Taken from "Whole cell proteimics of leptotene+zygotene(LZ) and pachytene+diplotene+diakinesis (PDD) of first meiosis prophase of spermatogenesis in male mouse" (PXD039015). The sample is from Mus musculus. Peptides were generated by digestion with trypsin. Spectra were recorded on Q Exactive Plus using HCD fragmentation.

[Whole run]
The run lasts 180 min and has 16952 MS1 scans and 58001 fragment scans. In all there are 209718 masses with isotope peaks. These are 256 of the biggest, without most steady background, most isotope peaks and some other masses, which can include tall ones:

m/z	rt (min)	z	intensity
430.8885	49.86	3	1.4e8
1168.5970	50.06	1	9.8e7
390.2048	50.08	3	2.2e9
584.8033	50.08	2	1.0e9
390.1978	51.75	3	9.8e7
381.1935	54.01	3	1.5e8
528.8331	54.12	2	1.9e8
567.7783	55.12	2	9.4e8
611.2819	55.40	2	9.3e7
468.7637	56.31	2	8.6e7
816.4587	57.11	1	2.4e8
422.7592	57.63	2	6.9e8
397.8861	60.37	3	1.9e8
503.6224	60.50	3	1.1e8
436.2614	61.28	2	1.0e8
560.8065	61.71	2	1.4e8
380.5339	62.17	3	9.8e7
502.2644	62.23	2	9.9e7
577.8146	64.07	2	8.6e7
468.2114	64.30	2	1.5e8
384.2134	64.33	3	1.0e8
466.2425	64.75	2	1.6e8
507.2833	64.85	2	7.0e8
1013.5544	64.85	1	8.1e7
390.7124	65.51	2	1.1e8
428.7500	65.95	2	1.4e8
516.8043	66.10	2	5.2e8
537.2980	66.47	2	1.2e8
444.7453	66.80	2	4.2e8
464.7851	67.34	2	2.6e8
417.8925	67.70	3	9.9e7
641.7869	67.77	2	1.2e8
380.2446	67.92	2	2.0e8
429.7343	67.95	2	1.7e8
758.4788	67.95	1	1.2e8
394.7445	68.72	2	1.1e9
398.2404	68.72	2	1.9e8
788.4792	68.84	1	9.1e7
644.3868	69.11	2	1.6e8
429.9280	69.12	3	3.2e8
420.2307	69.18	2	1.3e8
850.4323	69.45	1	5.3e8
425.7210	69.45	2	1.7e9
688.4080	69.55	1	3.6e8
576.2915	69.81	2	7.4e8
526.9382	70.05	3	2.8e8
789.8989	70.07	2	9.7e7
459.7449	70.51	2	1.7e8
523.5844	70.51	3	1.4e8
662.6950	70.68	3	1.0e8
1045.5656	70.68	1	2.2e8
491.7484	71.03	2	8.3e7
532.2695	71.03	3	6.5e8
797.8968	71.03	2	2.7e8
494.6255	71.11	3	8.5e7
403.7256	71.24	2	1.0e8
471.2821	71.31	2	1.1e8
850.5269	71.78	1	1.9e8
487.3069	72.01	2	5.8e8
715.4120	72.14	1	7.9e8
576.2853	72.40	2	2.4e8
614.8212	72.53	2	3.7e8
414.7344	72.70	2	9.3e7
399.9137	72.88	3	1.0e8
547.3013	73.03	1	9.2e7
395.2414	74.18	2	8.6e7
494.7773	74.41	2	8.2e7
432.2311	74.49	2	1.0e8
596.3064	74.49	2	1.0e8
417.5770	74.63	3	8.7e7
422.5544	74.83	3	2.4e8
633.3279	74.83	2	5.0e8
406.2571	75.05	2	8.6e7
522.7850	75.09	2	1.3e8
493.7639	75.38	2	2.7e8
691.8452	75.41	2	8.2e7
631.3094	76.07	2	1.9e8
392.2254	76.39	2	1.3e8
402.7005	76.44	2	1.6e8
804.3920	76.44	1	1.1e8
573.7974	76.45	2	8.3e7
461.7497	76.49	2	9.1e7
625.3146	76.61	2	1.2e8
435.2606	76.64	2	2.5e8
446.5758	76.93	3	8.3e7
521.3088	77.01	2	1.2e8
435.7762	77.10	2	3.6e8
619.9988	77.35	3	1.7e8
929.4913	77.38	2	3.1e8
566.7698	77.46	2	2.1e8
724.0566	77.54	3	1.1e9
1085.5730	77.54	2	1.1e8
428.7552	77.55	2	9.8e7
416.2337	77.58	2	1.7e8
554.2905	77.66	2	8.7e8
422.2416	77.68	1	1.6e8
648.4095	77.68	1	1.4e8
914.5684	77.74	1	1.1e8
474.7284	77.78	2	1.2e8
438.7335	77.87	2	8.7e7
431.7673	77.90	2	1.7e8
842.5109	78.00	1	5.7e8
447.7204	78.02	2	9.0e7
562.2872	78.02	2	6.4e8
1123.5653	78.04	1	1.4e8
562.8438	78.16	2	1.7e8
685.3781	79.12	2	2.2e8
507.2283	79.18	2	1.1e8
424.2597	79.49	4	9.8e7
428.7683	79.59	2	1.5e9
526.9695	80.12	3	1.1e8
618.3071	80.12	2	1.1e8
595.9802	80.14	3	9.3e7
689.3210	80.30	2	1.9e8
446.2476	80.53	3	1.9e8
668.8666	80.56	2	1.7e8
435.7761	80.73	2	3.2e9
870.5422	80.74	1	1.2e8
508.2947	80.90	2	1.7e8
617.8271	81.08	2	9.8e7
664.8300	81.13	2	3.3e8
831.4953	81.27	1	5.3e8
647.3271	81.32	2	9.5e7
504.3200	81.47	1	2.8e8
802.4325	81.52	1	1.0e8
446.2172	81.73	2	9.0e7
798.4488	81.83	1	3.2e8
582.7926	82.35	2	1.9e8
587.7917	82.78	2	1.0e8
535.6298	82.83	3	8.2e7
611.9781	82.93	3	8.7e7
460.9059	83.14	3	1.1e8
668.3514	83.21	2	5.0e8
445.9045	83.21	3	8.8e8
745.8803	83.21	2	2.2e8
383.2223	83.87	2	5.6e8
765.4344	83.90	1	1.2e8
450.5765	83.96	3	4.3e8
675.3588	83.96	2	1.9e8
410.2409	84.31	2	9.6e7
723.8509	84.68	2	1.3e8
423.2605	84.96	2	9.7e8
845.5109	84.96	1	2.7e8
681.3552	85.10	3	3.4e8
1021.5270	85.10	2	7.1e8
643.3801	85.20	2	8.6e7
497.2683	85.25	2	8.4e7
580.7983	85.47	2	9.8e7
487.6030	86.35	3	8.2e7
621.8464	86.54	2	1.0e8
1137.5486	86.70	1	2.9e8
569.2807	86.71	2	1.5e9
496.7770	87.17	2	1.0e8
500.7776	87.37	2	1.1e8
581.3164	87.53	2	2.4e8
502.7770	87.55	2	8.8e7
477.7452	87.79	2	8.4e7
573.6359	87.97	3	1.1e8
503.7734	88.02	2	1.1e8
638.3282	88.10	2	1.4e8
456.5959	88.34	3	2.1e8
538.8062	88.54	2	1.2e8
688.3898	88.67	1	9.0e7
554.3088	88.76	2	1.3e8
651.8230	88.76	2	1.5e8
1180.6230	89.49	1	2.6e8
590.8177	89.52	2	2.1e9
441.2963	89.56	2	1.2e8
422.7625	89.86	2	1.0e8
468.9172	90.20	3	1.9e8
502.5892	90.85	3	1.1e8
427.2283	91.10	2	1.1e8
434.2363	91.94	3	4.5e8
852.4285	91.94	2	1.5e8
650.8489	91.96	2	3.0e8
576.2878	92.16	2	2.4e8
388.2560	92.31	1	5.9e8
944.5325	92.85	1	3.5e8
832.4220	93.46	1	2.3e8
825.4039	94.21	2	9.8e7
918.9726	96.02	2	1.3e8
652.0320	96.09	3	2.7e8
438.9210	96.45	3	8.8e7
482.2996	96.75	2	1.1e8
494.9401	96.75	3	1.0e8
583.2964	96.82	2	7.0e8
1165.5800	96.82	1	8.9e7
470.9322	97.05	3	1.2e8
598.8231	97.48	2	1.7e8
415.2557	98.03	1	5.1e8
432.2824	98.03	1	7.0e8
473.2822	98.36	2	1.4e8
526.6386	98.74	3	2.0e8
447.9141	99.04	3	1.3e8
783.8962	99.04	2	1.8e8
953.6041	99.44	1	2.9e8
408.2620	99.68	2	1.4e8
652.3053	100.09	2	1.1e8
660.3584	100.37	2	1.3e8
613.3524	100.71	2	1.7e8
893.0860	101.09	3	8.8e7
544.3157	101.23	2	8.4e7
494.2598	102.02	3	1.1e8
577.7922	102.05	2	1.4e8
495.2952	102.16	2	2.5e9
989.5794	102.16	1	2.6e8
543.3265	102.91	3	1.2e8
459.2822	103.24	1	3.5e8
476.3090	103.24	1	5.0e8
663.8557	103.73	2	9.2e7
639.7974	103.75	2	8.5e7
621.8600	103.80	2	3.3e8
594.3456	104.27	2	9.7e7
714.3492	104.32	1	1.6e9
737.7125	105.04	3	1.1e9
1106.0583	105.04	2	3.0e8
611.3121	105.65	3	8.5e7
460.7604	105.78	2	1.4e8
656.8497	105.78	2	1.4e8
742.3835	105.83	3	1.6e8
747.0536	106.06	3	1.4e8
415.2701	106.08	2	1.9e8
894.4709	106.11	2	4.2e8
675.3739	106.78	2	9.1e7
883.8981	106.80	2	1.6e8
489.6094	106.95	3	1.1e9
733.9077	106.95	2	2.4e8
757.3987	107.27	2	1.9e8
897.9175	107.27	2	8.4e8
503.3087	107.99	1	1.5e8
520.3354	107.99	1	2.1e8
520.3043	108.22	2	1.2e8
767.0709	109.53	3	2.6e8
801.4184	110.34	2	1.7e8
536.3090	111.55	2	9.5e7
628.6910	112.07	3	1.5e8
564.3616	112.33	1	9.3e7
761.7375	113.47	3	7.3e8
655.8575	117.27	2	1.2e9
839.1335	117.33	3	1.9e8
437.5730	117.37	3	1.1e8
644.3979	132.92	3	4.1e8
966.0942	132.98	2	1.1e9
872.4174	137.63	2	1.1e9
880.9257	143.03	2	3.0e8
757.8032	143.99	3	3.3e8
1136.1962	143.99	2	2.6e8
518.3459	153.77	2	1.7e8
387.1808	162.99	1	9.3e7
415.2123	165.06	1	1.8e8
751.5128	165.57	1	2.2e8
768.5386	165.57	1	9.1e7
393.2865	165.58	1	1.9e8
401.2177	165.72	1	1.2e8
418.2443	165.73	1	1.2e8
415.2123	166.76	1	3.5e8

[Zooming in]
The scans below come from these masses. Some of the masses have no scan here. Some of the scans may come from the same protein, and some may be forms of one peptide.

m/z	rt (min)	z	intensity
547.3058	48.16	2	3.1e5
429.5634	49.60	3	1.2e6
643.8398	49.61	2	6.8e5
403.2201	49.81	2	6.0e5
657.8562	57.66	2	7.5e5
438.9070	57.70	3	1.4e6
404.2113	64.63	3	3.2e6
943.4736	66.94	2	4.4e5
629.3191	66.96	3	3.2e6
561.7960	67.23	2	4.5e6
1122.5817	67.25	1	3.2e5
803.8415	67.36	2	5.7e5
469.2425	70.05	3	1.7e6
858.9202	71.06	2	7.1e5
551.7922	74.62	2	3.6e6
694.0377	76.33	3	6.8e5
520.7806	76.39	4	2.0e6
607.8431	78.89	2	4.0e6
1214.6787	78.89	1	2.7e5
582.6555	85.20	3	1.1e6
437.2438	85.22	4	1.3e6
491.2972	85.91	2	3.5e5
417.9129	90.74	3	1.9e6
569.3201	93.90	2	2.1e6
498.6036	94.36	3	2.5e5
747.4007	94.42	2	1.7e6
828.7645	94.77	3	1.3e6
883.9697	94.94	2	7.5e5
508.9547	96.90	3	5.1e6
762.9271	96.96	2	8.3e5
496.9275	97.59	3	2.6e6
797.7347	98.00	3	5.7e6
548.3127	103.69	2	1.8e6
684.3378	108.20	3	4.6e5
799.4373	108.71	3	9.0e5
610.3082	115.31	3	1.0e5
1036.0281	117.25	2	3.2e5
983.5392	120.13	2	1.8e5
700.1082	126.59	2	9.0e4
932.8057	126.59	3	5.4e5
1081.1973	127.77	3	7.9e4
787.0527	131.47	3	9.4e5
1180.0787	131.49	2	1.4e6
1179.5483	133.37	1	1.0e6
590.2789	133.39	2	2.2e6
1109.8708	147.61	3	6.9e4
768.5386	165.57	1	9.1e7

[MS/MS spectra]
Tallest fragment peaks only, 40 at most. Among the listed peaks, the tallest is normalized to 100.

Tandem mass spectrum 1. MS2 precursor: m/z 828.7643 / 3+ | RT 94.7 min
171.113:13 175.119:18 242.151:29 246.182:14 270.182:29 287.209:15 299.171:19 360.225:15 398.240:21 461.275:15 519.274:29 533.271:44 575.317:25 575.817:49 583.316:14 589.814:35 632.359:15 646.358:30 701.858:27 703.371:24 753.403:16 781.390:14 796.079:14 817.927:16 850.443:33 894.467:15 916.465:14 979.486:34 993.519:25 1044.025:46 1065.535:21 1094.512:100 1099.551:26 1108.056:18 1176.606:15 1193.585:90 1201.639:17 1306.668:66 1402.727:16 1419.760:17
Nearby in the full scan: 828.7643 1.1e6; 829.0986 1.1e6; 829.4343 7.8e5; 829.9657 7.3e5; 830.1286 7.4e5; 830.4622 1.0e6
Possible identities:
* VGIQTDEKGHILVDEFQNTNVK - confident
Explained peaks:
internal GI: 171.113
internal IQ: 242.151
y2: 246.182
b3: 270.182
internal GIQ: 299.171
y3: 360.225
b4: 398.240
y4: 461.275
b10 2+: 533.271
y5: 575.317
b11 2+: 589.814
b12 2+: 646.358
y6: 703.371
b14 2+: 753.403
b15 2+: 817.927
y7: 850.443
y8: 979.486
y18 2+: 1044.025
b10: 1065.535
y9: 1094.512
y19-NH3 2+: 1099.551
y19 2+: 1108.056
y10: 1193.585
y11: 1306.668
y12-NH3: 1402.727
y12: 1419.760

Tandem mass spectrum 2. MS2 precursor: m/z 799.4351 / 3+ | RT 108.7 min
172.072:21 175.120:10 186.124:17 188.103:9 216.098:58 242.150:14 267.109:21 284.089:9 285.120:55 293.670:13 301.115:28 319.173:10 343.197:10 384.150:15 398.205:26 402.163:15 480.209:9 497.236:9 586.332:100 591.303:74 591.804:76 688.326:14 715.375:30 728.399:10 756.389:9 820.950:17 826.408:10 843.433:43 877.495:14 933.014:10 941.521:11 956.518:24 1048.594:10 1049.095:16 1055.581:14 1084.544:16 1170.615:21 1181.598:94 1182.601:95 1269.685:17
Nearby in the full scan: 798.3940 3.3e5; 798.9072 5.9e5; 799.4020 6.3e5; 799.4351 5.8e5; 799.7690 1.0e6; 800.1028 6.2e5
Possible identities:
* NGETLQISVGKVDVIQEPGLSGR - confident
Explained peaks:
b2: 172.072
y1: 175.120
internal GK: 186.124
internal LQ: 242.150
b3-NH3: 284.089
y6 2+: 293.670
b3: 301.115
y3: 319.173
internal TLQ: 343.197
b4-H2O: 384.150
b4: 402.163
b5-H2O: 497.236
y6: 586.332
y7: 715.375
a7: 728.399
b7: 756.389
y16 2+: 820.950
b8: 843.433
y17 2+: 877.495
y18-NH3 2+: 933.014
y18 2+: 941.521
y9: 956.518
y20 2+: 1048.594
y20 2+ iso1: 1049.095
y10: 1055.581
y11: 1170.615
y12: 1269.685

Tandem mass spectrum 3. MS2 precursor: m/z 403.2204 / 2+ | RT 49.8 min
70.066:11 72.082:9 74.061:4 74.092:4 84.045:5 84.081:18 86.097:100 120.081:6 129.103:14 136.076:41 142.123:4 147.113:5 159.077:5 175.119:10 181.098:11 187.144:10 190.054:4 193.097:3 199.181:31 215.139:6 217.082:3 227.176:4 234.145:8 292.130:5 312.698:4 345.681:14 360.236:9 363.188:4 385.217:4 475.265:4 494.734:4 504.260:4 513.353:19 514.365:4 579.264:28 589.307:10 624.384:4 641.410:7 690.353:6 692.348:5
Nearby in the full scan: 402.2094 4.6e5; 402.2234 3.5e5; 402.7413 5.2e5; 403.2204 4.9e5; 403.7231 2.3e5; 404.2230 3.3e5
Possible identities:
* LISEESK - likely
* LLSEESK - unlikely
The I/L forms fit the peaks equally well.
Explained peaks (best match):
immonium E-H2O: 84.045
immonium K-NH3: 84.081
immonium L/I: 86.097
y1-H2O: 129.103
y1: 147.113
a2: 199.181
internal SE: 217.082
b2: 227.176
y2: 234.145
y3: 363.188
y5: 579.264
y6: 692.348

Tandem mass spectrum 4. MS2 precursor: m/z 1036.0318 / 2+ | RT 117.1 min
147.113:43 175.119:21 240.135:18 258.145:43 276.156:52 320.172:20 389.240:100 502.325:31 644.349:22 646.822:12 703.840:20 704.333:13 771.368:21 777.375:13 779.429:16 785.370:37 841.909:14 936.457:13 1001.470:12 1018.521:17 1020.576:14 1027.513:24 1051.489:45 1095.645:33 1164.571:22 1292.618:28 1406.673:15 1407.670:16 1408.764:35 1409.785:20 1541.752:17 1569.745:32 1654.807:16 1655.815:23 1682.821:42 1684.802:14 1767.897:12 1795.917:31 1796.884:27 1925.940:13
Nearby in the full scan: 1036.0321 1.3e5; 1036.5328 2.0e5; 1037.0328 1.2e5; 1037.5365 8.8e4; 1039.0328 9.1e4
Possible identities:
* YRGPGIYEDLQNYILEK - confident
Explained peaks:
y1: 147.113
y2-H2O: 258.145
y2: 276.156
b2: 320.172
y3: 389.240
y4: 502.325
b6: 644.349
b11 2+: 646.822
b12 2+: 703.840
y6: 779.429
b13 2+: 785.370
b14 2+: 841.909
b8: 936.457
y8: 1020.576
precursor-NH3 2+: 1027.513
b9: 1051.489
b10: 1164.571
b11: 1292.618
b12: 1406.673
b12 iso1: 1407.670
b13: 1569.745
b14: 1682.821
b15: 1795.917

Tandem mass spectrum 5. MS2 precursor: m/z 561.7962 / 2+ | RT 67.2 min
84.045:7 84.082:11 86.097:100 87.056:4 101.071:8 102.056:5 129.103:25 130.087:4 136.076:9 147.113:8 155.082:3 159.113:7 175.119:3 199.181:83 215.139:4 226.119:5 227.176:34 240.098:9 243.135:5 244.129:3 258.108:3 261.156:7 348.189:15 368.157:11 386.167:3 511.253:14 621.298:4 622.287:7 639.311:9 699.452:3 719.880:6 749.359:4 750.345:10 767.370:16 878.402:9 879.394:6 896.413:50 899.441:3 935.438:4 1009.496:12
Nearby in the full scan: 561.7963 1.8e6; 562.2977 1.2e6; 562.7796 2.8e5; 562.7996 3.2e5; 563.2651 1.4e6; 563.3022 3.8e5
Possible identities:
* LLEQQYSNK - confident
Explained peaks:
immonium E-H2O: 84.045
immonium K-NH3: 84.082
immonium L/I: 86.097
immonium N: 87.056
immonium Q: 101.071
immonium E: 102.056
y1-H2O: 129.103
y1-NH3: 130.087
immonium Y: 136.076
y1: 147.113
a2: 199.181
internal LE-CO: 215.139
b2: 227.176
internal EQ-H2O: 240.098
internal LE: 243.135
y2-NH3: 244.129
internal EQ: 258.108
y2: 261.156
y3: 348.189
internal EQQ-H2O: 368.157
internal EQQ: 386.167
y4: 511.253
y5-H2O: 621.298
y5-NH3: 622.287
y5: 639.311
y6-H2O: 749.359
y6-NH3: 750.345
y6: 767.370
y7-H2O: 878.402
y7-NH3: 879.394
y7: 896.413
y8: 1009.496

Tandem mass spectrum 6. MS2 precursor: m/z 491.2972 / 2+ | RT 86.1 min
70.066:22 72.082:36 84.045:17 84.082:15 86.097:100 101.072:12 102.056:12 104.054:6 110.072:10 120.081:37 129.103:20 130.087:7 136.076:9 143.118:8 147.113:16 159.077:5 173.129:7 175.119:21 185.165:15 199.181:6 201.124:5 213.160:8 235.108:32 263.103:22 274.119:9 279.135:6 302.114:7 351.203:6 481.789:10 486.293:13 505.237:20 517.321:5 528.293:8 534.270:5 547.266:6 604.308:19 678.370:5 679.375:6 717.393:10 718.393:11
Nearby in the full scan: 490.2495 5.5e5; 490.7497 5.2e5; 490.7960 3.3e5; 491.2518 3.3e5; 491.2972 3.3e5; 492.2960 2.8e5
Possible identities:
* LVQIPHFK - probable
Explained peaks:
immonium P: 70.066
immonium V: 72.082
immonium Q-NH3: 84.045
immonium K-NH3: 84.082
immonium L/I: 86.097
immonium Q: 101.072
immonium H: 110.072
immonium F: 120.081
y1-H2O: 129.103
y1-NH3: 130.087
y1: 147.113
a2: 185.165
b2: 213.160
y4: 528.293

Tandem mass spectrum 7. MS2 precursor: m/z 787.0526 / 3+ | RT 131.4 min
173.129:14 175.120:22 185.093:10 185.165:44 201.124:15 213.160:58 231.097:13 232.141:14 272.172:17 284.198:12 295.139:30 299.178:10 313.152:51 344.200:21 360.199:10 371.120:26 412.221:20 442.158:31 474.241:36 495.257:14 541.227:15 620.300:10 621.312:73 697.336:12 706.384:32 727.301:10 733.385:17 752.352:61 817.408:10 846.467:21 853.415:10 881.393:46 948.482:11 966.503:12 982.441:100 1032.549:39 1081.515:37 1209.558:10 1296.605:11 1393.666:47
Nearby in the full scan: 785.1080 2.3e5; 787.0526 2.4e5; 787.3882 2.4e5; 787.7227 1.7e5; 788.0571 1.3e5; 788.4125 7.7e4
Possible identities:
* VLMASTSYLPSQVTEMFNQGR - confident
Explained peaks:
internal VT-CO: 173.129
y1: 175.120
internal PS: 185.093
a2: 185.165
internal VT: 201.124
b2: 213.160
internal TE: 231.097
y2: 232.141
internal PSQ-H2O: 295.139
internal PSQ: 313.152
b3: 344.200
y3: 360.199
internal PSQV: 412.221
y4: 474.241
y5: 621.312
y12 2+: 697.336
y6: 752.352
b8: 853.415
y7: 881.393
b9-H2O: 948.482
b9: 966.503
y8: 982.441
y9: 1081.515
y10: 1209.558
y11: 1296.605
y12: 1393.666

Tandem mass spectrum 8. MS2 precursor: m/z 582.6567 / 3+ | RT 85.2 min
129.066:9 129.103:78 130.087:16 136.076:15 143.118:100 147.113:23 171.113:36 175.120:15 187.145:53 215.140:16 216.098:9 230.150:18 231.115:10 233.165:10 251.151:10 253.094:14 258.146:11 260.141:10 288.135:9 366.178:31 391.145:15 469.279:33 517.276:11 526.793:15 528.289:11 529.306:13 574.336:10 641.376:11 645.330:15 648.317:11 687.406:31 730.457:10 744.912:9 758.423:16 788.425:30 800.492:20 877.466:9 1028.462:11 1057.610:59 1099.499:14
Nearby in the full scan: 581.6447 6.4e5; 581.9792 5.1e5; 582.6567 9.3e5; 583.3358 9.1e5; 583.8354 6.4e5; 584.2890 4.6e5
Possible identities:
* GLSSDTKPMVNLDKLK - probable
Explained peaks:
y1-H2O: 129.103
y1-NH3: 130.087
a2: 143.118
y1: 147.113
b2: 171.113
a3: 230.150
b3: 258.146
internal SSDT: 391.145
y9 2+: 529.306
y13 2+: 744.912
y14 2+: 788.425
y9: 1057.610
Apparently also in the isolation window: RNLGSINTELQDVQR (3+, m/z 581.64): y1 175.120, y4 517.276, b5 528.289, b6 641.376, y5 645.330, y6 758.423

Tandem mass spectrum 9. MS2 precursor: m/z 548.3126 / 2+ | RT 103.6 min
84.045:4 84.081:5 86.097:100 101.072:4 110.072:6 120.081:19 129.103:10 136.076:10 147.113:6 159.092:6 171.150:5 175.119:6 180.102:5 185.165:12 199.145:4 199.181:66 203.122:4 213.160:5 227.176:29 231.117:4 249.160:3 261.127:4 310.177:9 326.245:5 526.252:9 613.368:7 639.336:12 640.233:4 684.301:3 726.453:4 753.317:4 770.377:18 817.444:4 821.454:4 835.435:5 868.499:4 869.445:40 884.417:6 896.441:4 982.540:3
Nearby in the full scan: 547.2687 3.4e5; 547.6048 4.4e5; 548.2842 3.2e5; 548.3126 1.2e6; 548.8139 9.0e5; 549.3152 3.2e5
Possible identities:
* LIVMLSEYK - confident
Explained peaks:
immonium E-H2O: 84.045
immonium K-NH3: 84.081
immonium L/I: 86.097
y1-H2O: 129.103
immonium Y: 136.076
y1: 147.113
internal IV-CO: 185.165
a2: 199.181
internal VM-CO: 203.122
internal IV: 213.160
b2: 227.176
internal VM: 231.117
y2: 310.177
b3: 326.245
y4: 526.252
y5: 639.336
y6: 770.377
y7: 869.445

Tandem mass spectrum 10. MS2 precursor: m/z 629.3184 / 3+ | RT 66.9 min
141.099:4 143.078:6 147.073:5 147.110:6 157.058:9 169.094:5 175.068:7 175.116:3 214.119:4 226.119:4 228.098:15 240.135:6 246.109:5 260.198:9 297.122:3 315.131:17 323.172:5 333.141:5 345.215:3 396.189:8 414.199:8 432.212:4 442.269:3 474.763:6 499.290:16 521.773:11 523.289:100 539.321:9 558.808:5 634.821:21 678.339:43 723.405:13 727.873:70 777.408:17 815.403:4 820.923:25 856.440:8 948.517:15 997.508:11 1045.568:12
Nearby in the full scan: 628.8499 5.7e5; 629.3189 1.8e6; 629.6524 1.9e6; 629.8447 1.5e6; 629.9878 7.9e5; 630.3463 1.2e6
Possible identities:
* SSASVVSPEARPEAQSAGR - confident
Explained peaks:
b3-H2O: 228.098
b3: 246.109
b4-H2O: 315.131
b4: 333.141
b5-H2O: 414.199
b5: 432.212
y10 2+: 521.773
y12 2+: 634.821
y13 2+: 678.339
y14 2+: 727.873
y15 2+: 777.408
y8: 815.403
y16 2+: 820.923
y17 2+: 856.440
Apparently also in the isolation window: AAAPPQPSPPPTK (2+, m/z 629.85): b3 214.119, y3 345.215, y4 442.269, y5 539.321, y7 723.405, y9 948.517, y10 1045.568

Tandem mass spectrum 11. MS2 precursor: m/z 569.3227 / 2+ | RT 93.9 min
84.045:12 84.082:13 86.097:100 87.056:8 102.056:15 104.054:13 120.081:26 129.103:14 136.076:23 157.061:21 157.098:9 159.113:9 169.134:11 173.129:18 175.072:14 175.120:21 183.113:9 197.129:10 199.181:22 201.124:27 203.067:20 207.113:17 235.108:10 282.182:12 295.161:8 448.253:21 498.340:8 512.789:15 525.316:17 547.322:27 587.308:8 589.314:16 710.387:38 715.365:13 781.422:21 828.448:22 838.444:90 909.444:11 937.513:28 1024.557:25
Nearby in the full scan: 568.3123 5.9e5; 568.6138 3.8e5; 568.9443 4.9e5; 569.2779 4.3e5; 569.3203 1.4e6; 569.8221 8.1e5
Possible identities:
* LSVGAYVSSVR - probable
Explained peaks:
immonium L/I: 86.097
internal VG-CO: 129.103
immonium Y: 136.076
internal SS-H2O: 157.061
internal VG: 157.098
a2: 173.129
internal SS: 175.072
y1: 175.120
b2-H2O: 183.113
b2: 201.124
internal AY-CO: 207.113
internal AY: 235.108
b3-H2O: 282.182
y4: 448.253
y5: 547.322
y6: 710.387
y7: 781.422
y8: 838.444
y9: 937.513

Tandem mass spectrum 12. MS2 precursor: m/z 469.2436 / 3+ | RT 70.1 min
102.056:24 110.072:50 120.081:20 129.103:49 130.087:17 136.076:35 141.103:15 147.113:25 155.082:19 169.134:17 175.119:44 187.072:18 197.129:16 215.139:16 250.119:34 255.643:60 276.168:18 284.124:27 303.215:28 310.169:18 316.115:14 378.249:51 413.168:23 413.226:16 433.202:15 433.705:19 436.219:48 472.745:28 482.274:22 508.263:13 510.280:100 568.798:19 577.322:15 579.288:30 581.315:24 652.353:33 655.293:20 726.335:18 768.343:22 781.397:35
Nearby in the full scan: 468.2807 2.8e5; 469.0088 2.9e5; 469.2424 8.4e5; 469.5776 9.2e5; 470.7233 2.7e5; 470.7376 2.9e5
Possible identities:
* VPGEEIEAAPHTR - confident
Explained peaks:
immonium E: 102.056
immonium H: 110.072
a2: 169.134
y1: 175.119
b2: 197.129
y4 2+: 255.643
y2: 276.168
internal PGE: 284.124
internal GEE: 316.115
internal PGEE: 413.168
y3: 413.226
y12 3+: 436.219
y4: 510.280
y5: 581.315
y6: 652.353
internal PGEEIE: 655.293
y7: 781.397

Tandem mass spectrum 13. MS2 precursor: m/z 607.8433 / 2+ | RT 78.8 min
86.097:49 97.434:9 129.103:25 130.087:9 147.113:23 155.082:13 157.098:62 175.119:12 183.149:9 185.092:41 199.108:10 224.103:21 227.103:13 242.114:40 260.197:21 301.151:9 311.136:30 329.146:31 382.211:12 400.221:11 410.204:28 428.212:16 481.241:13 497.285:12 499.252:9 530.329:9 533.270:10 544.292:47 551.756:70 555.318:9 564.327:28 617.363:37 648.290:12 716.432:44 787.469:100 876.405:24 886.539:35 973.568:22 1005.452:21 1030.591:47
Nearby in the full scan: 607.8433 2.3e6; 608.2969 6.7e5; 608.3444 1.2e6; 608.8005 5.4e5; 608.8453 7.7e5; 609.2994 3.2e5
Possible identities:
* SPGSVAVSNGVIK - confident
Explained peaks:
immonium L/I: 86.097
y1-H2O: 129.103
y1-NH3: 130.087
y1: 147.113
internal PG: 155.082
a2: 157.098
b2: 185.092
b3-H2O: 224.103
b3: 242.114
y2: 260.197
a4: 301.151
b4-H2O: 311.136
b4: 329.146
a5: 400.221
b5-H2O: 410.204
b5: 428.212
b6-H2O: 481.241
b6: 499.252
y5: 530.329
y12-H2O 2+: 555.318
y12 2+: 564.327
y6: 617.363
y7: 716.432
y8: 787.469
y9: 886.539
y10: 973.568
y11: 1030.591

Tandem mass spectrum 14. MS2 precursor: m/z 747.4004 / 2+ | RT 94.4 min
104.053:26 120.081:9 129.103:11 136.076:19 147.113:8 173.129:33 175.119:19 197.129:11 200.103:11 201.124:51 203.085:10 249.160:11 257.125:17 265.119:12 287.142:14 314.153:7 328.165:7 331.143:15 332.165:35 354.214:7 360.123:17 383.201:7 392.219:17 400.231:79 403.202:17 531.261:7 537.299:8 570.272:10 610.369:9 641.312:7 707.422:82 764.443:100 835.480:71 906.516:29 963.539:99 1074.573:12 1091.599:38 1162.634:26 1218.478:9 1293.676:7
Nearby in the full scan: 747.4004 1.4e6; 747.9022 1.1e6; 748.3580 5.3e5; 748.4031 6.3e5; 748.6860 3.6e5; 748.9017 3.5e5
Possible identities:
* SLMAQGAAGPPLPGAR - confident
Explained peaks:
immonium M: 104.053
a2: 173.129
y1: 175.119
internal AQ: 200.103
b2: 201.124
internal MA: 203.085
internal AQG: 257.125
b3-H2O: 314.153
internal AQGA: 328.165
internal MAQ: 331.143
b3: 332.165
y4-NH3: 383.201
y4: 400.231
b4: 403.202
b5: 531.261
b6-H2O: 570.272
y6: 610.369
b7-H2O: 641.312
y7: 707.422
y8: 764.443
y9: 835.480
y10: 906.516
y11: 963.539
y12-NH3: 1074.573
y12: 1091.599
y13: 1162.634
y14: 1293.676

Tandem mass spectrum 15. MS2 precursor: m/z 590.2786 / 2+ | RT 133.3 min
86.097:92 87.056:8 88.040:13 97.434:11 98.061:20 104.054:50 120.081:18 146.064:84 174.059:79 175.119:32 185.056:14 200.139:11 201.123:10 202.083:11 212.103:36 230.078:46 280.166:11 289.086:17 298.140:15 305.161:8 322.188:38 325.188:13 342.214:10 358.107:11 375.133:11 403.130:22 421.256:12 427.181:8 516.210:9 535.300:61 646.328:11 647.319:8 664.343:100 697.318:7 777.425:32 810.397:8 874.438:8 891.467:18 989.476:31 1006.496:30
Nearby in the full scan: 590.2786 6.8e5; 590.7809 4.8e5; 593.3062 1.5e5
Possible identities:
* (+42.01)-MDNLENVFR - confident
Explained peaks:
immonium L/I: 86.097
immonium N: 87.056
immonium D: 88.040
immonium M: 104.054
immonium F: 120.081
a1: 146.064
b1: 174.059
y1: 175.119
internal DN-CO: 202.083
internal DN: 230.078
b2: 289.086
y2-NH3: 305.161
y2: 322.188
a3: 375.133
b3: 403.130
y3: 421.256
b4: 516.210
y4: 535.300
y5-H2O: 646.328
y5-NH3: 647.319
y5: 664.343
y6: 777.425
y7-NH3: 874.438
y7: 891.467
y8-NH3: 989.476
y8: 1006.496

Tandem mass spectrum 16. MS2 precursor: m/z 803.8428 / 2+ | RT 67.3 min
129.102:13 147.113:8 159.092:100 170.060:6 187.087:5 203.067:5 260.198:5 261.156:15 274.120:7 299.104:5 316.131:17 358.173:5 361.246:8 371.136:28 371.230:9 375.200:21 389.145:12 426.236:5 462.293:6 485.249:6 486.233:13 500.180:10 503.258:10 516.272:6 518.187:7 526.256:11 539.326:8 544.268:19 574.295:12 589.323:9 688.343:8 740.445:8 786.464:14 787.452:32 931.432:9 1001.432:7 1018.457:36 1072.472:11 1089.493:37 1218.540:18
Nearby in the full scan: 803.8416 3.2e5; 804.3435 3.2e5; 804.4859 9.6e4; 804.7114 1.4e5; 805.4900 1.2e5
Possible identities:
* DSWEASENNAQNNK - confident
Explained peaks:
y1-H2O: 129.102
y1: 147.113
immonium W: 159.092
b2: 203.067
y2: 261.156
internal SW: 274.120
internal WE: 316.131
y3-NH3: 358.173
b3-H2O: 371.136
y3: 375.200
b3: 389.145
y4-H2O: 485.249
y4-NH3: 486.233
b4-H2O: 500.180
y4: 503.258
b4: 518.187
y5: 574.295
y6: 688.343
y8: 931.432
y9-NH3: 1001.432
y9: 1018.457
y10-NH3: 1072.472
y10: 1089.493
y11: 1218.540

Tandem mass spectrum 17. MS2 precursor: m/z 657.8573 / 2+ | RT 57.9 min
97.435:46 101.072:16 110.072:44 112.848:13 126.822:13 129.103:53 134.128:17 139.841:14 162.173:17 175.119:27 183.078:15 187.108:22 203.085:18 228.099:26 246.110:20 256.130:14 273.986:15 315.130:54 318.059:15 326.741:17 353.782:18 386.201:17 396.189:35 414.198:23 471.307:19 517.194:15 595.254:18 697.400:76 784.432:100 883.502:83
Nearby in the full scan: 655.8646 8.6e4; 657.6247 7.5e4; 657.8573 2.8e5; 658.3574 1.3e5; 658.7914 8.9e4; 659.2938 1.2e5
Possible identities:
* SSASVVSPEARPK - probable
Explained peaks:
y1-H2O: 129.103
internal SV: 187.108
b3-H2O: 228.099
b3: 246.110
b4-H2O: 315.130
b5-H2O: 414.198
y4: 471.307
y6: 697.400
y7: 784.432
y8: 883.502

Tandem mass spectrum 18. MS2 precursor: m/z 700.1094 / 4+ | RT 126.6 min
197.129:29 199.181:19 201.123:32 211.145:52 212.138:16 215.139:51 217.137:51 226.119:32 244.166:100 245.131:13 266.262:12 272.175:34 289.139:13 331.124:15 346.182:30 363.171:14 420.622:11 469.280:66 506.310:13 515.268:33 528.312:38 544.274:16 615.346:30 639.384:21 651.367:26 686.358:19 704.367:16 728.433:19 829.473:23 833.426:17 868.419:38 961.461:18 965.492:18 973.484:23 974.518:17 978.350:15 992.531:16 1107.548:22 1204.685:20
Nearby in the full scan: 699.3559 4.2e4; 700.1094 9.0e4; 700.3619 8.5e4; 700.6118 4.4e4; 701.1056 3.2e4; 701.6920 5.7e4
Possible identities:
* IMTLSSAFPIFEDGNKENYGLPQPK with an M+1 precursor - probable
Explained peaks:
a2: 217.137
y2: 244.166
b2: 245.131
b3: 346.182
y4: 469.280
y6: 639.384
b7-H2O: 686.358
b7: 704.367
b8-H2O: 833.426
y15 2+: 868.419
y17 2+: 973.484

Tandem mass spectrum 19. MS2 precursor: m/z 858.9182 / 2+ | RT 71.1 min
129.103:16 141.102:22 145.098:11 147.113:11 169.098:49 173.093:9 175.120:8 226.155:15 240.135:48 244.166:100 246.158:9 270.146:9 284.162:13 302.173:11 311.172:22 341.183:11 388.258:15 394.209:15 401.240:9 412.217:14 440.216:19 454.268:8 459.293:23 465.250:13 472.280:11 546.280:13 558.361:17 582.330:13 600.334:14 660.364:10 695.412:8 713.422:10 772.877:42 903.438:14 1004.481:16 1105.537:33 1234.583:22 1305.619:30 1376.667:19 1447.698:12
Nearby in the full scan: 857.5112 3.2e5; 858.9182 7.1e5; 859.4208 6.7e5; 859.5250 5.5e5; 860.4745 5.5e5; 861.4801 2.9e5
Possible identities:
* TAPAAAETTNESETVPK - confident
Explained peaks:
y1-H2O: 129.103
internal AP-CO: 141.102
a2: 145.098
y1: 147.113
internal AP: 169.098
b2: 173.093
y2-H2O: 226.155
internal APA: 240.135
y2: 244.166
b3: 270.146
internal APAA: 311.172
b4: 341.183
b5-H2O: 394.209
b5: 412.217
internal PAAAE: 440.216
b6-H2O: 465.250
y6: 660.364
y15 2+: 772.877
y8: 903.438
y9: 1004.481
y10: 1105.537
y11: 1234.583
y12: 1305.619
y13: 1376.667
y14: 1447.698

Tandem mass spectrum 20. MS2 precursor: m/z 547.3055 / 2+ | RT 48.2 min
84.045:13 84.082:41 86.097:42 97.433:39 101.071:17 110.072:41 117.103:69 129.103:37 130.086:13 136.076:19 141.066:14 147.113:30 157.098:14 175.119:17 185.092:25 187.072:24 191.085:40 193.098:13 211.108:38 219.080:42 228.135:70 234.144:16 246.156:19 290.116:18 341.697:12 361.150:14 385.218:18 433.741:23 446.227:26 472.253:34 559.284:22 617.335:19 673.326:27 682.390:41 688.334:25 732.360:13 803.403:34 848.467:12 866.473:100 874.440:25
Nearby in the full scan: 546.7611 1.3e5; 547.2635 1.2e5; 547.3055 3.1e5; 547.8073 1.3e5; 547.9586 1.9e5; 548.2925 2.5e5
Possible identities:
* VQPSPTVHTK - probable
Explained peaks:
immonium Q-NH3: 84.045
immonium K-NH3: 84.082
immonium Q: 101.071
immonium H: 110.072
y1-H2O: 129.103
y1-NH3: 130.086
y1: 147.113
b2-NH3: 211.108
b2: 228.135
y6 2+: 341.697
y3: 385.218
y8 2+: 433.741
y6: 682.390
y8-H2O: 848.467
y8: 866.473

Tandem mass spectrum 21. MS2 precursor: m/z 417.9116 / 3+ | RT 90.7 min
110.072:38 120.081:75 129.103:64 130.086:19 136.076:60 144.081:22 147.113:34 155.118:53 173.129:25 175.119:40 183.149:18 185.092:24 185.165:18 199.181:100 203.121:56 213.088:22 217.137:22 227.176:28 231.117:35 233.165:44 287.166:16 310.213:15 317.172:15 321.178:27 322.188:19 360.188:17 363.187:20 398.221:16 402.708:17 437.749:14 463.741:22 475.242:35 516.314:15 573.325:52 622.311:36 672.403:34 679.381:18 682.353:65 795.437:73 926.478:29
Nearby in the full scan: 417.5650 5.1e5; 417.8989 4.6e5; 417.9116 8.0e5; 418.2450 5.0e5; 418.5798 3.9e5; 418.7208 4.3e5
Relative to scan 9, this peptide measures about 156.10 Da heavier. Recurring here: that scan's b2. Moved by the same mass: scan 9's y4 to 682.353 (y5 here), y5 to 795.437 (y6 here), y6 to 926.478 (y7 here).
Possible identities:
* LIVMLSEYKR - confident
Explained peaks:
immonium Y: 136.076
y1: 175.119
a2: 199.181
b2: 227.176
y6 2+: 398.221
y7 2+: 463.741
y5: 682.353
y6: 795.437
y7: 926.478

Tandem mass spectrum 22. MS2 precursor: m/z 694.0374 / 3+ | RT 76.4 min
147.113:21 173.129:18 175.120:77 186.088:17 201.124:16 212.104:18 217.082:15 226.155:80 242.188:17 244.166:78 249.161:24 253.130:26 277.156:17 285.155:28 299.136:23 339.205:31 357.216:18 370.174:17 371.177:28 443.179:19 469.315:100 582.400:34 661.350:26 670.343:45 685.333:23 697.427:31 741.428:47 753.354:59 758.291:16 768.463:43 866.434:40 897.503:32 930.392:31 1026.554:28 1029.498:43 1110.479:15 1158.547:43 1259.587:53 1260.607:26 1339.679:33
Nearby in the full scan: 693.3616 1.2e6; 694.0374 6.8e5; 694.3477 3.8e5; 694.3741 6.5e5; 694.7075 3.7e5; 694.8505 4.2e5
Possible identities:
* LKNGLSQPSEEEADIPKPK - confident
Explained peaks:
y1: 147.113
y2-H2O: 226.155
b2: 242.188
y2: 244.166
internal NGL: 285.155
b3-NH3: 339.205
internal PSEE: 443.179
y4: 469.315
y5: 582.400
y12 2+: 670.343
y6: 697.427
b7: 741.428
y7: 768.463
y8: 897.503
y9: 1026.554
y12: 1339.679

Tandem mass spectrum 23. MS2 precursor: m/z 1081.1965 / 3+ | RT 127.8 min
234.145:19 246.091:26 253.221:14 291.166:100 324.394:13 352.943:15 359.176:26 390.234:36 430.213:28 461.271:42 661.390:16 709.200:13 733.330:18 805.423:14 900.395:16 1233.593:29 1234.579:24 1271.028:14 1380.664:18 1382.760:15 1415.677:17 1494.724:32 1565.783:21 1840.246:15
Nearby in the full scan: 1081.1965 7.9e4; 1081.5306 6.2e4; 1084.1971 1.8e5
Possible identities:
* MNLASQSGEAGAGQLLFANFNQDNTSLAVGSK with an M+1 precursor - probable
Explained peaks:
y2: 234.145
b2: 246.091
y3: 291.166
b3: 359.176
y4: 390.234
b4: 430.213
y5: 461.271
y7: 661.390
b9-H2O: 900.395
y12: 1233.593
y13: 1380.664
b15: 1415.677
y14: 1494.724
y15: 1565.783

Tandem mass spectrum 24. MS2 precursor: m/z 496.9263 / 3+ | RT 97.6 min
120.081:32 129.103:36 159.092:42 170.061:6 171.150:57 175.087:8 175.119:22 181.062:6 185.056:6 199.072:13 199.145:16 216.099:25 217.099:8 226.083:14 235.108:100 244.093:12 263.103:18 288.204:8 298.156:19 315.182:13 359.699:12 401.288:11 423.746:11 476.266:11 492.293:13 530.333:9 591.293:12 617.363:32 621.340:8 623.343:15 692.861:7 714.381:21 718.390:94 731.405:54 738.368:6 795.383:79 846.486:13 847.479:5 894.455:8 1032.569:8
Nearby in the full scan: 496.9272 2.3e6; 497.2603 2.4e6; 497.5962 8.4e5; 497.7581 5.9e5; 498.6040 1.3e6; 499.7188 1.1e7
Possible identities:
* NEGGVWKPEGLFR - confident
Explained peaks:
immonium F: 120.081
immonium W: 159.092
y1: 175.119
a2: 216.099
b2-H2O: 226.083
b2: 244.093
y6 2+: 359.699
y7 2+: 423.746
y4: 492.293
y5: 621.340
y11 2+: 623.343
y6: 718.390
y7: 846.486
y8: 1032.569

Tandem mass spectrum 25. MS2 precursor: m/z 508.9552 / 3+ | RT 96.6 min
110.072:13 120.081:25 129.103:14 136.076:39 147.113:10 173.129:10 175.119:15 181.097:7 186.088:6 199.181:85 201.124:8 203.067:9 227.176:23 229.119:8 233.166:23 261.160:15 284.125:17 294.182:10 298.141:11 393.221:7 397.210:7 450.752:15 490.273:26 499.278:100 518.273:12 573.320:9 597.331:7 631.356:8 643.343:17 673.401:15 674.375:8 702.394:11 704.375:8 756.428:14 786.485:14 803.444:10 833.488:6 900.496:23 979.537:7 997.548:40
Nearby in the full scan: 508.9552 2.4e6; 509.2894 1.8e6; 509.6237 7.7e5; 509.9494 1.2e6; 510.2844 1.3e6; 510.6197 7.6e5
Possible identities:
* LLDSVPPTAISHFK - confident
Explained peaks:
immonium H: 110.072
immonium F: 120.081
y1-H2O: 129.103
y1: 147.113
internal IS-CO: 173.129
a2: 199.181
internal IS: 201.124
internal DS: 203.067
b2: 227.176
internal LD: 229.119
y2: 294.182
y7-H2O 2+: 393.221
y8 2+: 450.752
y9-H2O 2+: 490.273
y9 2+: 499.278
y4: 518.273
y5: 631.356
y6: 702.394
y7: 803.444
y8: 900.496
y9-H2O: 979.537
y9: 997.548

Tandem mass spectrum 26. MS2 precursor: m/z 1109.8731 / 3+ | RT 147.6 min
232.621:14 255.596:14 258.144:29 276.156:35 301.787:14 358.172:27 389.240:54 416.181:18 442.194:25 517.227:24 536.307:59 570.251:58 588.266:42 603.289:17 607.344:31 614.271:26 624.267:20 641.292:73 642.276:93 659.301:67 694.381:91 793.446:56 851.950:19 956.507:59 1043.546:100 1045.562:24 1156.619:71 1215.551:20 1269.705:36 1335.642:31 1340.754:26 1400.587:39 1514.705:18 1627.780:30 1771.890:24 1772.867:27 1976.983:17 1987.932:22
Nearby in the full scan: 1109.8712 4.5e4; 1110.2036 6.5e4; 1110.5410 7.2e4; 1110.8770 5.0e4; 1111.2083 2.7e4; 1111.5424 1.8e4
Possible identities:
* SDVNTAAPAGSEQLSQGGSDDALLSYVSAFIEK - confident
Explained peaks:
y2-H2O: 258.144
y2: 276.156
internal NTAA: 358.172
y3: 389.240
b4: 416.181
internal PAGSE: 442.194
b5: 517.227
y4: 536.307
b6-H2O: 570.251
b6: 588.266
y5: 607.344
b7-H2O: 641.292
b7-NH3: 642.276
b7: 659.301
y6: 694.381
y7: 793.446
y8: 956.507
y9: 1043.546
y10: 1156.619
y11: 1269.705
y12: 1340.754
y17: 1771.890

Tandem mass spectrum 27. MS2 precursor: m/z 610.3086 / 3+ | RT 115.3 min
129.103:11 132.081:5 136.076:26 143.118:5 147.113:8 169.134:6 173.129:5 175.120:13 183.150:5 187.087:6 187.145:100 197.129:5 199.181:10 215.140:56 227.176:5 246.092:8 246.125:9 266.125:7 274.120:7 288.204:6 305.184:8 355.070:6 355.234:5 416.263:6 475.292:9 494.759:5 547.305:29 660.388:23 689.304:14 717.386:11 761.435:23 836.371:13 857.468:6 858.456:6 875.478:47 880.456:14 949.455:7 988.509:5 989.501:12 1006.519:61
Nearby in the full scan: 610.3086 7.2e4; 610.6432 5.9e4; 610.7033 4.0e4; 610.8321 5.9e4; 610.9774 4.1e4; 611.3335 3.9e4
Possible identities:
* HQFFEFLYNQGIGTK - confident
Explained peaks:
y1-H2O: 129.103
immonium Y: 136.076
y1: 147.113
b2: 266.125
y3: 305.184
y5: 475.292
b5: 689.304
y7: 717.386
b6: 836.371
y8: 880.456
b7: 949.455

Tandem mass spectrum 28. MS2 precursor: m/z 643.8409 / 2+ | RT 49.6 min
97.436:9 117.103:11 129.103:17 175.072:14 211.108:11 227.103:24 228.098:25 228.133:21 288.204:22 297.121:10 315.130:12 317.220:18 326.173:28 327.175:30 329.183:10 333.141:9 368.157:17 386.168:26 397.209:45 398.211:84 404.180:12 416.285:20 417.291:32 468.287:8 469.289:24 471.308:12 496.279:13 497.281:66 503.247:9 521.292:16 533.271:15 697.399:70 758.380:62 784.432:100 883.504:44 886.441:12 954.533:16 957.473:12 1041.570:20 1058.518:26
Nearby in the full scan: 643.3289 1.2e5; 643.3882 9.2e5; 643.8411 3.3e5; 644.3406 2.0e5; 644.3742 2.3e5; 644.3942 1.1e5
Possible identities:
* SSASAVSPEARPK - confident
Explained peaks:
y1-H2O: 129.103
b2: 175.072
b3-H2O: 228.098
b4-H2O: 315.130
internal ASAV: 329.183
b4: 333.141
b5-H2O: 386.168
b5: 404.180
y4: 471.308
b6: 503.247
y10 2+: 521.292
y6: 697.399
y7: 784.432
y8: 883.504
y9: 954.533
y10: 1041.570

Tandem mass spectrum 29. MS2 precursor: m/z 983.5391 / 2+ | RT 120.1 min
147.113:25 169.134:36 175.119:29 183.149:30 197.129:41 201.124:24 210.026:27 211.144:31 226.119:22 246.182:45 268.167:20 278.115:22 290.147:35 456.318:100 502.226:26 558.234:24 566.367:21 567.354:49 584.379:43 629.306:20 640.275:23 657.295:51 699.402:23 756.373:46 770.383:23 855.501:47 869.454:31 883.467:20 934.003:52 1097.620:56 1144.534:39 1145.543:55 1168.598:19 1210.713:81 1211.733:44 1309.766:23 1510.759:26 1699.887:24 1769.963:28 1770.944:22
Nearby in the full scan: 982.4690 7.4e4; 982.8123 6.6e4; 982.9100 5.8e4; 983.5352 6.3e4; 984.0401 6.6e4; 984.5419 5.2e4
Possible identities:
* VPAGNW(+31.99)VLIEGVDQPIVK - probable
Explained peaks:
y1: 147.113
a2: 169.134
internal PI-CO: 183.149
b2: 197.129
internal PI: 211.144
internal QP: 226.119
y2: 246.182
b3: 268.167
y4: 456.318
internal PAGNW(+31.99): 558.234
y5-NH3: 567.354
y5: 584.379
a6: 629.306
b6-NH3: 640.275
b6: 657.295
y6: 699.402
b7: 756.373
y8: 855.501
b8: 869.454
y17 2+: 934.003
y10: 1097.620
b11: 1168.598
y11: 1210.713
y12: 1309.766
b14: 1510.759
y16: 1769.963

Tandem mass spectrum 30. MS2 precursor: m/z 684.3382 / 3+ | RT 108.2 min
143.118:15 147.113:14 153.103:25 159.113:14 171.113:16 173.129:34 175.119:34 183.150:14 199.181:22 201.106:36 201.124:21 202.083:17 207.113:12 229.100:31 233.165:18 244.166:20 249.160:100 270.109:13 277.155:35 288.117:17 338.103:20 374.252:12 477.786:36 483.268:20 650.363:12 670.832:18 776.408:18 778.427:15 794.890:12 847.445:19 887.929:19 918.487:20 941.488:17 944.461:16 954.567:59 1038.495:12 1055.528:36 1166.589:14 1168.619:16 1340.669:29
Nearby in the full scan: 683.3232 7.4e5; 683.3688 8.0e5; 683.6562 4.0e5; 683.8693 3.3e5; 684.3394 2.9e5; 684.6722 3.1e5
Possible identities:
* IYADTFGDINYQEFAKR - confident
Explained peaks:
y1: 175.119
a2: 249.160
internal ADT-H2O: 270.109
b2: 277.155
internal ADT: 288.117
y3: 374.252
y5: 650.363
y11 2+: 670.832
y6: 778.427
y13 2+: 794.890
y15 2+: 887.929
y7: 941.488
y8-NH3: 1038.495
y8: 1055.528
y9: 1168.619
y11: 1340.669

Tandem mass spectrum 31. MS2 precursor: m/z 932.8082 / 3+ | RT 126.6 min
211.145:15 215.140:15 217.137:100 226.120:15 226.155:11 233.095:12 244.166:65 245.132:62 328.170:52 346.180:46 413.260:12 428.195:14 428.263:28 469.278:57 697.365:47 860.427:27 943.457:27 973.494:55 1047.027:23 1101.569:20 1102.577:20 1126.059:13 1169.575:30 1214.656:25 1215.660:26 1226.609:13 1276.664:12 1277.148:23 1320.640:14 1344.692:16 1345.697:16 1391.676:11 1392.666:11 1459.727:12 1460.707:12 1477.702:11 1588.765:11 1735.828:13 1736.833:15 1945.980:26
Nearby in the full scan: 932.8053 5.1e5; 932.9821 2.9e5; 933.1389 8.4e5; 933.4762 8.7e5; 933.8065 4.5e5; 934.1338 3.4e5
Possible identities:
* IMTLSSAFPIFEDGNKENYGLPQPK - confident
Explained peaks:
internal PI: 211.145
internal TL: 215.140
a2: 217.137
internal PQ: 226.120
y2-H2O: 226.155
internal MT: 233.095
y2: 244.166
b2: 245.132
b3-H2O: 328.170
b3: 346.180
y4: 469.278
y17 2+: 973.494
y18 2+: 1047.027
y20 2+: 1126.059
y21 2+: 1169.575
y12: 1344.692
y12 iso1: 1345.697
y13: 1459.727
y14: 1588.765
y15: 1735.828
y15 iso1: 1736.833
y17: 1945.980

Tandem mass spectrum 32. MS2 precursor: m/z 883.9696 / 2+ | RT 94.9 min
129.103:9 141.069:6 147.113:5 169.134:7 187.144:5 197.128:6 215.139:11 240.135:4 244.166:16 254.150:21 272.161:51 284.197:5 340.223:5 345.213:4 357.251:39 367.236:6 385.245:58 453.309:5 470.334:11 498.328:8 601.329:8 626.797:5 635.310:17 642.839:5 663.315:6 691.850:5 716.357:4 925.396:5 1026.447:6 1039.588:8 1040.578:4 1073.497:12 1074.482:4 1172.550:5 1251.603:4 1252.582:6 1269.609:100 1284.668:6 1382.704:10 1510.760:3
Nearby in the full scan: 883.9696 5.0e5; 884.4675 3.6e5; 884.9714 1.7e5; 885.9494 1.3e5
Possible identities:
* ITGLLPVNNEDQQTPK - confident
Explained peaks:
y1-H2O: 129.103
y1: 147.113
a2: 187.144
b2-H2O: 197.128
b2: 215.139
y2: 244.166
b3-H2O: 254.150
b3: 272.161
internal GLL: 284.197
y3: 345.213
a4: 357.251
b4-H2O: 367.236
b4: 385.245
a5: 470.334
b5: 498.328
y5: 601.329
y11-NH3 2+: 626.797
y11 2+: 635.310
y12 2+: 691.850
y6: 716.357
y9: 1073.497
y10: 1172.550
y11-H2O: 1251.603
y11-NH3: 1252.582
y11: 1269.609
y12: 1382.704

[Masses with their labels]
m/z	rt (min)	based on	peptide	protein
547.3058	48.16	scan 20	VQPSPTVHTK	Bub1
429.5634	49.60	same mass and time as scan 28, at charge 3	SSASAVSPEARPK	Ezhip
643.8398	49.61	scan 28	SSASAVSPEARPK	Ezhip
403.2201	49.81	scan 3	LISEESK (I or L uncertain)	Sec23ip (or a close relative)
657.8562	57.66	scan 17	SSASVVSPEARPK	Ezhip
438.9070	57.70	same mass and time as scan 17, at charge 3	SSASVVSPEARPK	Ezhip
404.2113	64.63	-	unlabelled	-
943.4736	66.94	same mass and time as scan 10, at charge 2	SSASVVSPEARPEAQSAGR	Ezhip
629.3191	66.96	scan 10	SSASVVSPEARPEAQSAGR	Ezhip
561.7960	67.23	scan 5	LLEQQYSNK	Bub1
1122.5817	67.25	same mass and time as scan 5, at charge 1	LLEQQYSNK	Bub1
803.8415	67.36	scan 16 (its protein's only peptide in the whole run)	DSWEASENNAQNNK	Spdya (rests on one peptide)
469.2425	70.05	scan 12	VPGEEIEAAPHTR	Ezhip
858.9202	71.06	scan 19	TAPAAAETTNESETVPK	Ccp110
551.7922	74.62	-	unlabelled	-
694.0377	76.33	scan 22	LKNGLSQPSEEEADIPKPK	Ddx21
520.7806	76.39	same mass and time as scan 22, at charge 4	LKNGLSQPSEEEADIPKPK	Ddx21
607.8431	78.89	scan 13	SPGSVAVSNGVIK	Sec23ip
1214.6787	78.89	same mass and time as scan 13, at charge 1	SPGSVAVSNGVIK	Sec23ip
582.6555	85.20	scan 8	GLSSDTKPMVNLDKLK	Sarnp
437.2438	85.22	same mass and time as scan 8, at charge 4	GLSSDTKPMVNLDKLK	Sarnp
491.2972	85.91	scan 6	LVQIPHFK	Zpr1
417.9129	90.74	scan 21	LIVMLSEYKR	Bub1
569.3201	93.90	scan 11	LSVGAYVSSVR	Sec23ip
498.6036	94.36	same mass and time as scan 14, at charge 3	SLMAQGAAGPPLPGAR	Ezhip
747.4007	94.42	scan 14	SLMAQGAAGPPLPGAR	Ezhip
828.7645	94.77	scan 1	VGIQTDEKGHILVDEFQNTNVK	Gsr
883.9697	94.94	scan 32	ITGLLPVNNEDQQTPK	Ccp110
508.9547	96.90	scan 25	LLDSVPPTAISHFK	Ddx21
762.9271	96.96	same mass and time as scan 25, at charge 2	LLDSVPPTAISHFK	Ddx21
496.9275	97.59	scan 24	NEGGVWKPEGLFR	Bub1
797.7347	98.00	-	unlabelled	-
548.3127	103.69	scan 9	LIVMLSEYK	Bub1
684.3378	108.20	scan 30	IYADTFGDINYQEFAKR	Eftud2
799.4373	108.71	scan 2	NGETLQISVGKVDVIQEPGLSGR	Tmx4
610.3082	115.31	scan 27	HQFFEFLYNQGIGTK	Bub1
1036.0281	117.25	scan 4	YRGPGIYEDLQNYILEK	Tmx4
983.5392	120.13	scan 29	VPAGNW(+31.99)VLIEGVDQPIVK	Eftud2
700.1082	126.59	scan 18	IMTLSSAFPIFEDGNKENYGLPQPK with an M+1 precursor	Bub1
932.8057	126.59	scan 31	IMTLSSAFPIFEDGNKENYGLPQPK	Bub1
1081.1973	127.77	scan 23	MNLASQSGEAGAGQLLFANFNQDNTSLAVGSK with an M+1 precursor	Wipi2
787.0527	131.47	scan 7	VLMASTSYLPSQVTEMFNQGR	Wipi2
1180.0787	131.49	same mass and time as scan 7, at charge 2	VLMASTSYLPSQVTEMFNQGR	Wipi2
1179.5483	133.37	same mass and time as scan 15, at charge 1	(+42.01)-MDNLENVFR	Bub1
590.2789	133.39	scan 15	(+42.01)-MDNLENVFR	Bub1
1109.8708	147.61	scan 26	SDVNTAAPAGSEQLSQGGSDDALLSYVSAFIEK	Rint1
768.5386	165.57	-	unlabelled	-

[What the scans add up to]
- Scans 2 and 4: 2 peptides of Thioredoxin-related transmembrane protein 4 (Tmx4, Q8C0L0). These scans cover residues 76-98 and 118-134 of its 335 residues.
- Scans 3, 11 and 13: 3 peptides of SEC23-interacting protein (Sec23ip, Q6NZC7). These scans cover residues 600-612, 620-626 and 747-757 of its 998 residues. 1 of the peptides could also come from a close relative.
- Scans 5, 9, 15, 18, 20, 21, 24, 27 and 31: 8 peptides of Mitotic checkpoint serine/threonine-protein kinase BUB1 (Bub1, O08901). These scans cover residues 1-9, 83-97, 444-453, 507-531, 981-993, 1030-1038 and 1046-1055 of its 1058 residues.
- Scans 7 and 23: 2 peptides of WD repeat domain phosphoinositide-interacting protein 2 (Wipi2, Q80W47). These scans cover residues 1-32 and 280-300 of its 445 residues.
- Scans 10, 12, 14, 17 and 28: 5 peptides of EZH inhibitory protein (Ezhip, B1B0V2). These scans cover residues 142-157, 300-312, 326-338, 352-370 and 568-580 of its 589 residues.
- Scans 19 and 32: 2 peptides of Centriolar coiled-coil protein of 110 kDa (Ccp110, Q7TSH4). These scans cover residues 142-157 and 409-425 of its 1004 residues.
- Scans 22 and 25: 2 peptides of Nucleolar RNA helicase 2 (Ddx21, Q9JIK5). These scans cover residues 147-165 and 654-667 of its 851 residues.
- Scans 29 and 30: 2 peptides of 116 kDa U5 small nuclear ribonucleoprotein component (Eftud2, O08810). These scans cover residues 325-341 and 543-560 of its 971 residues.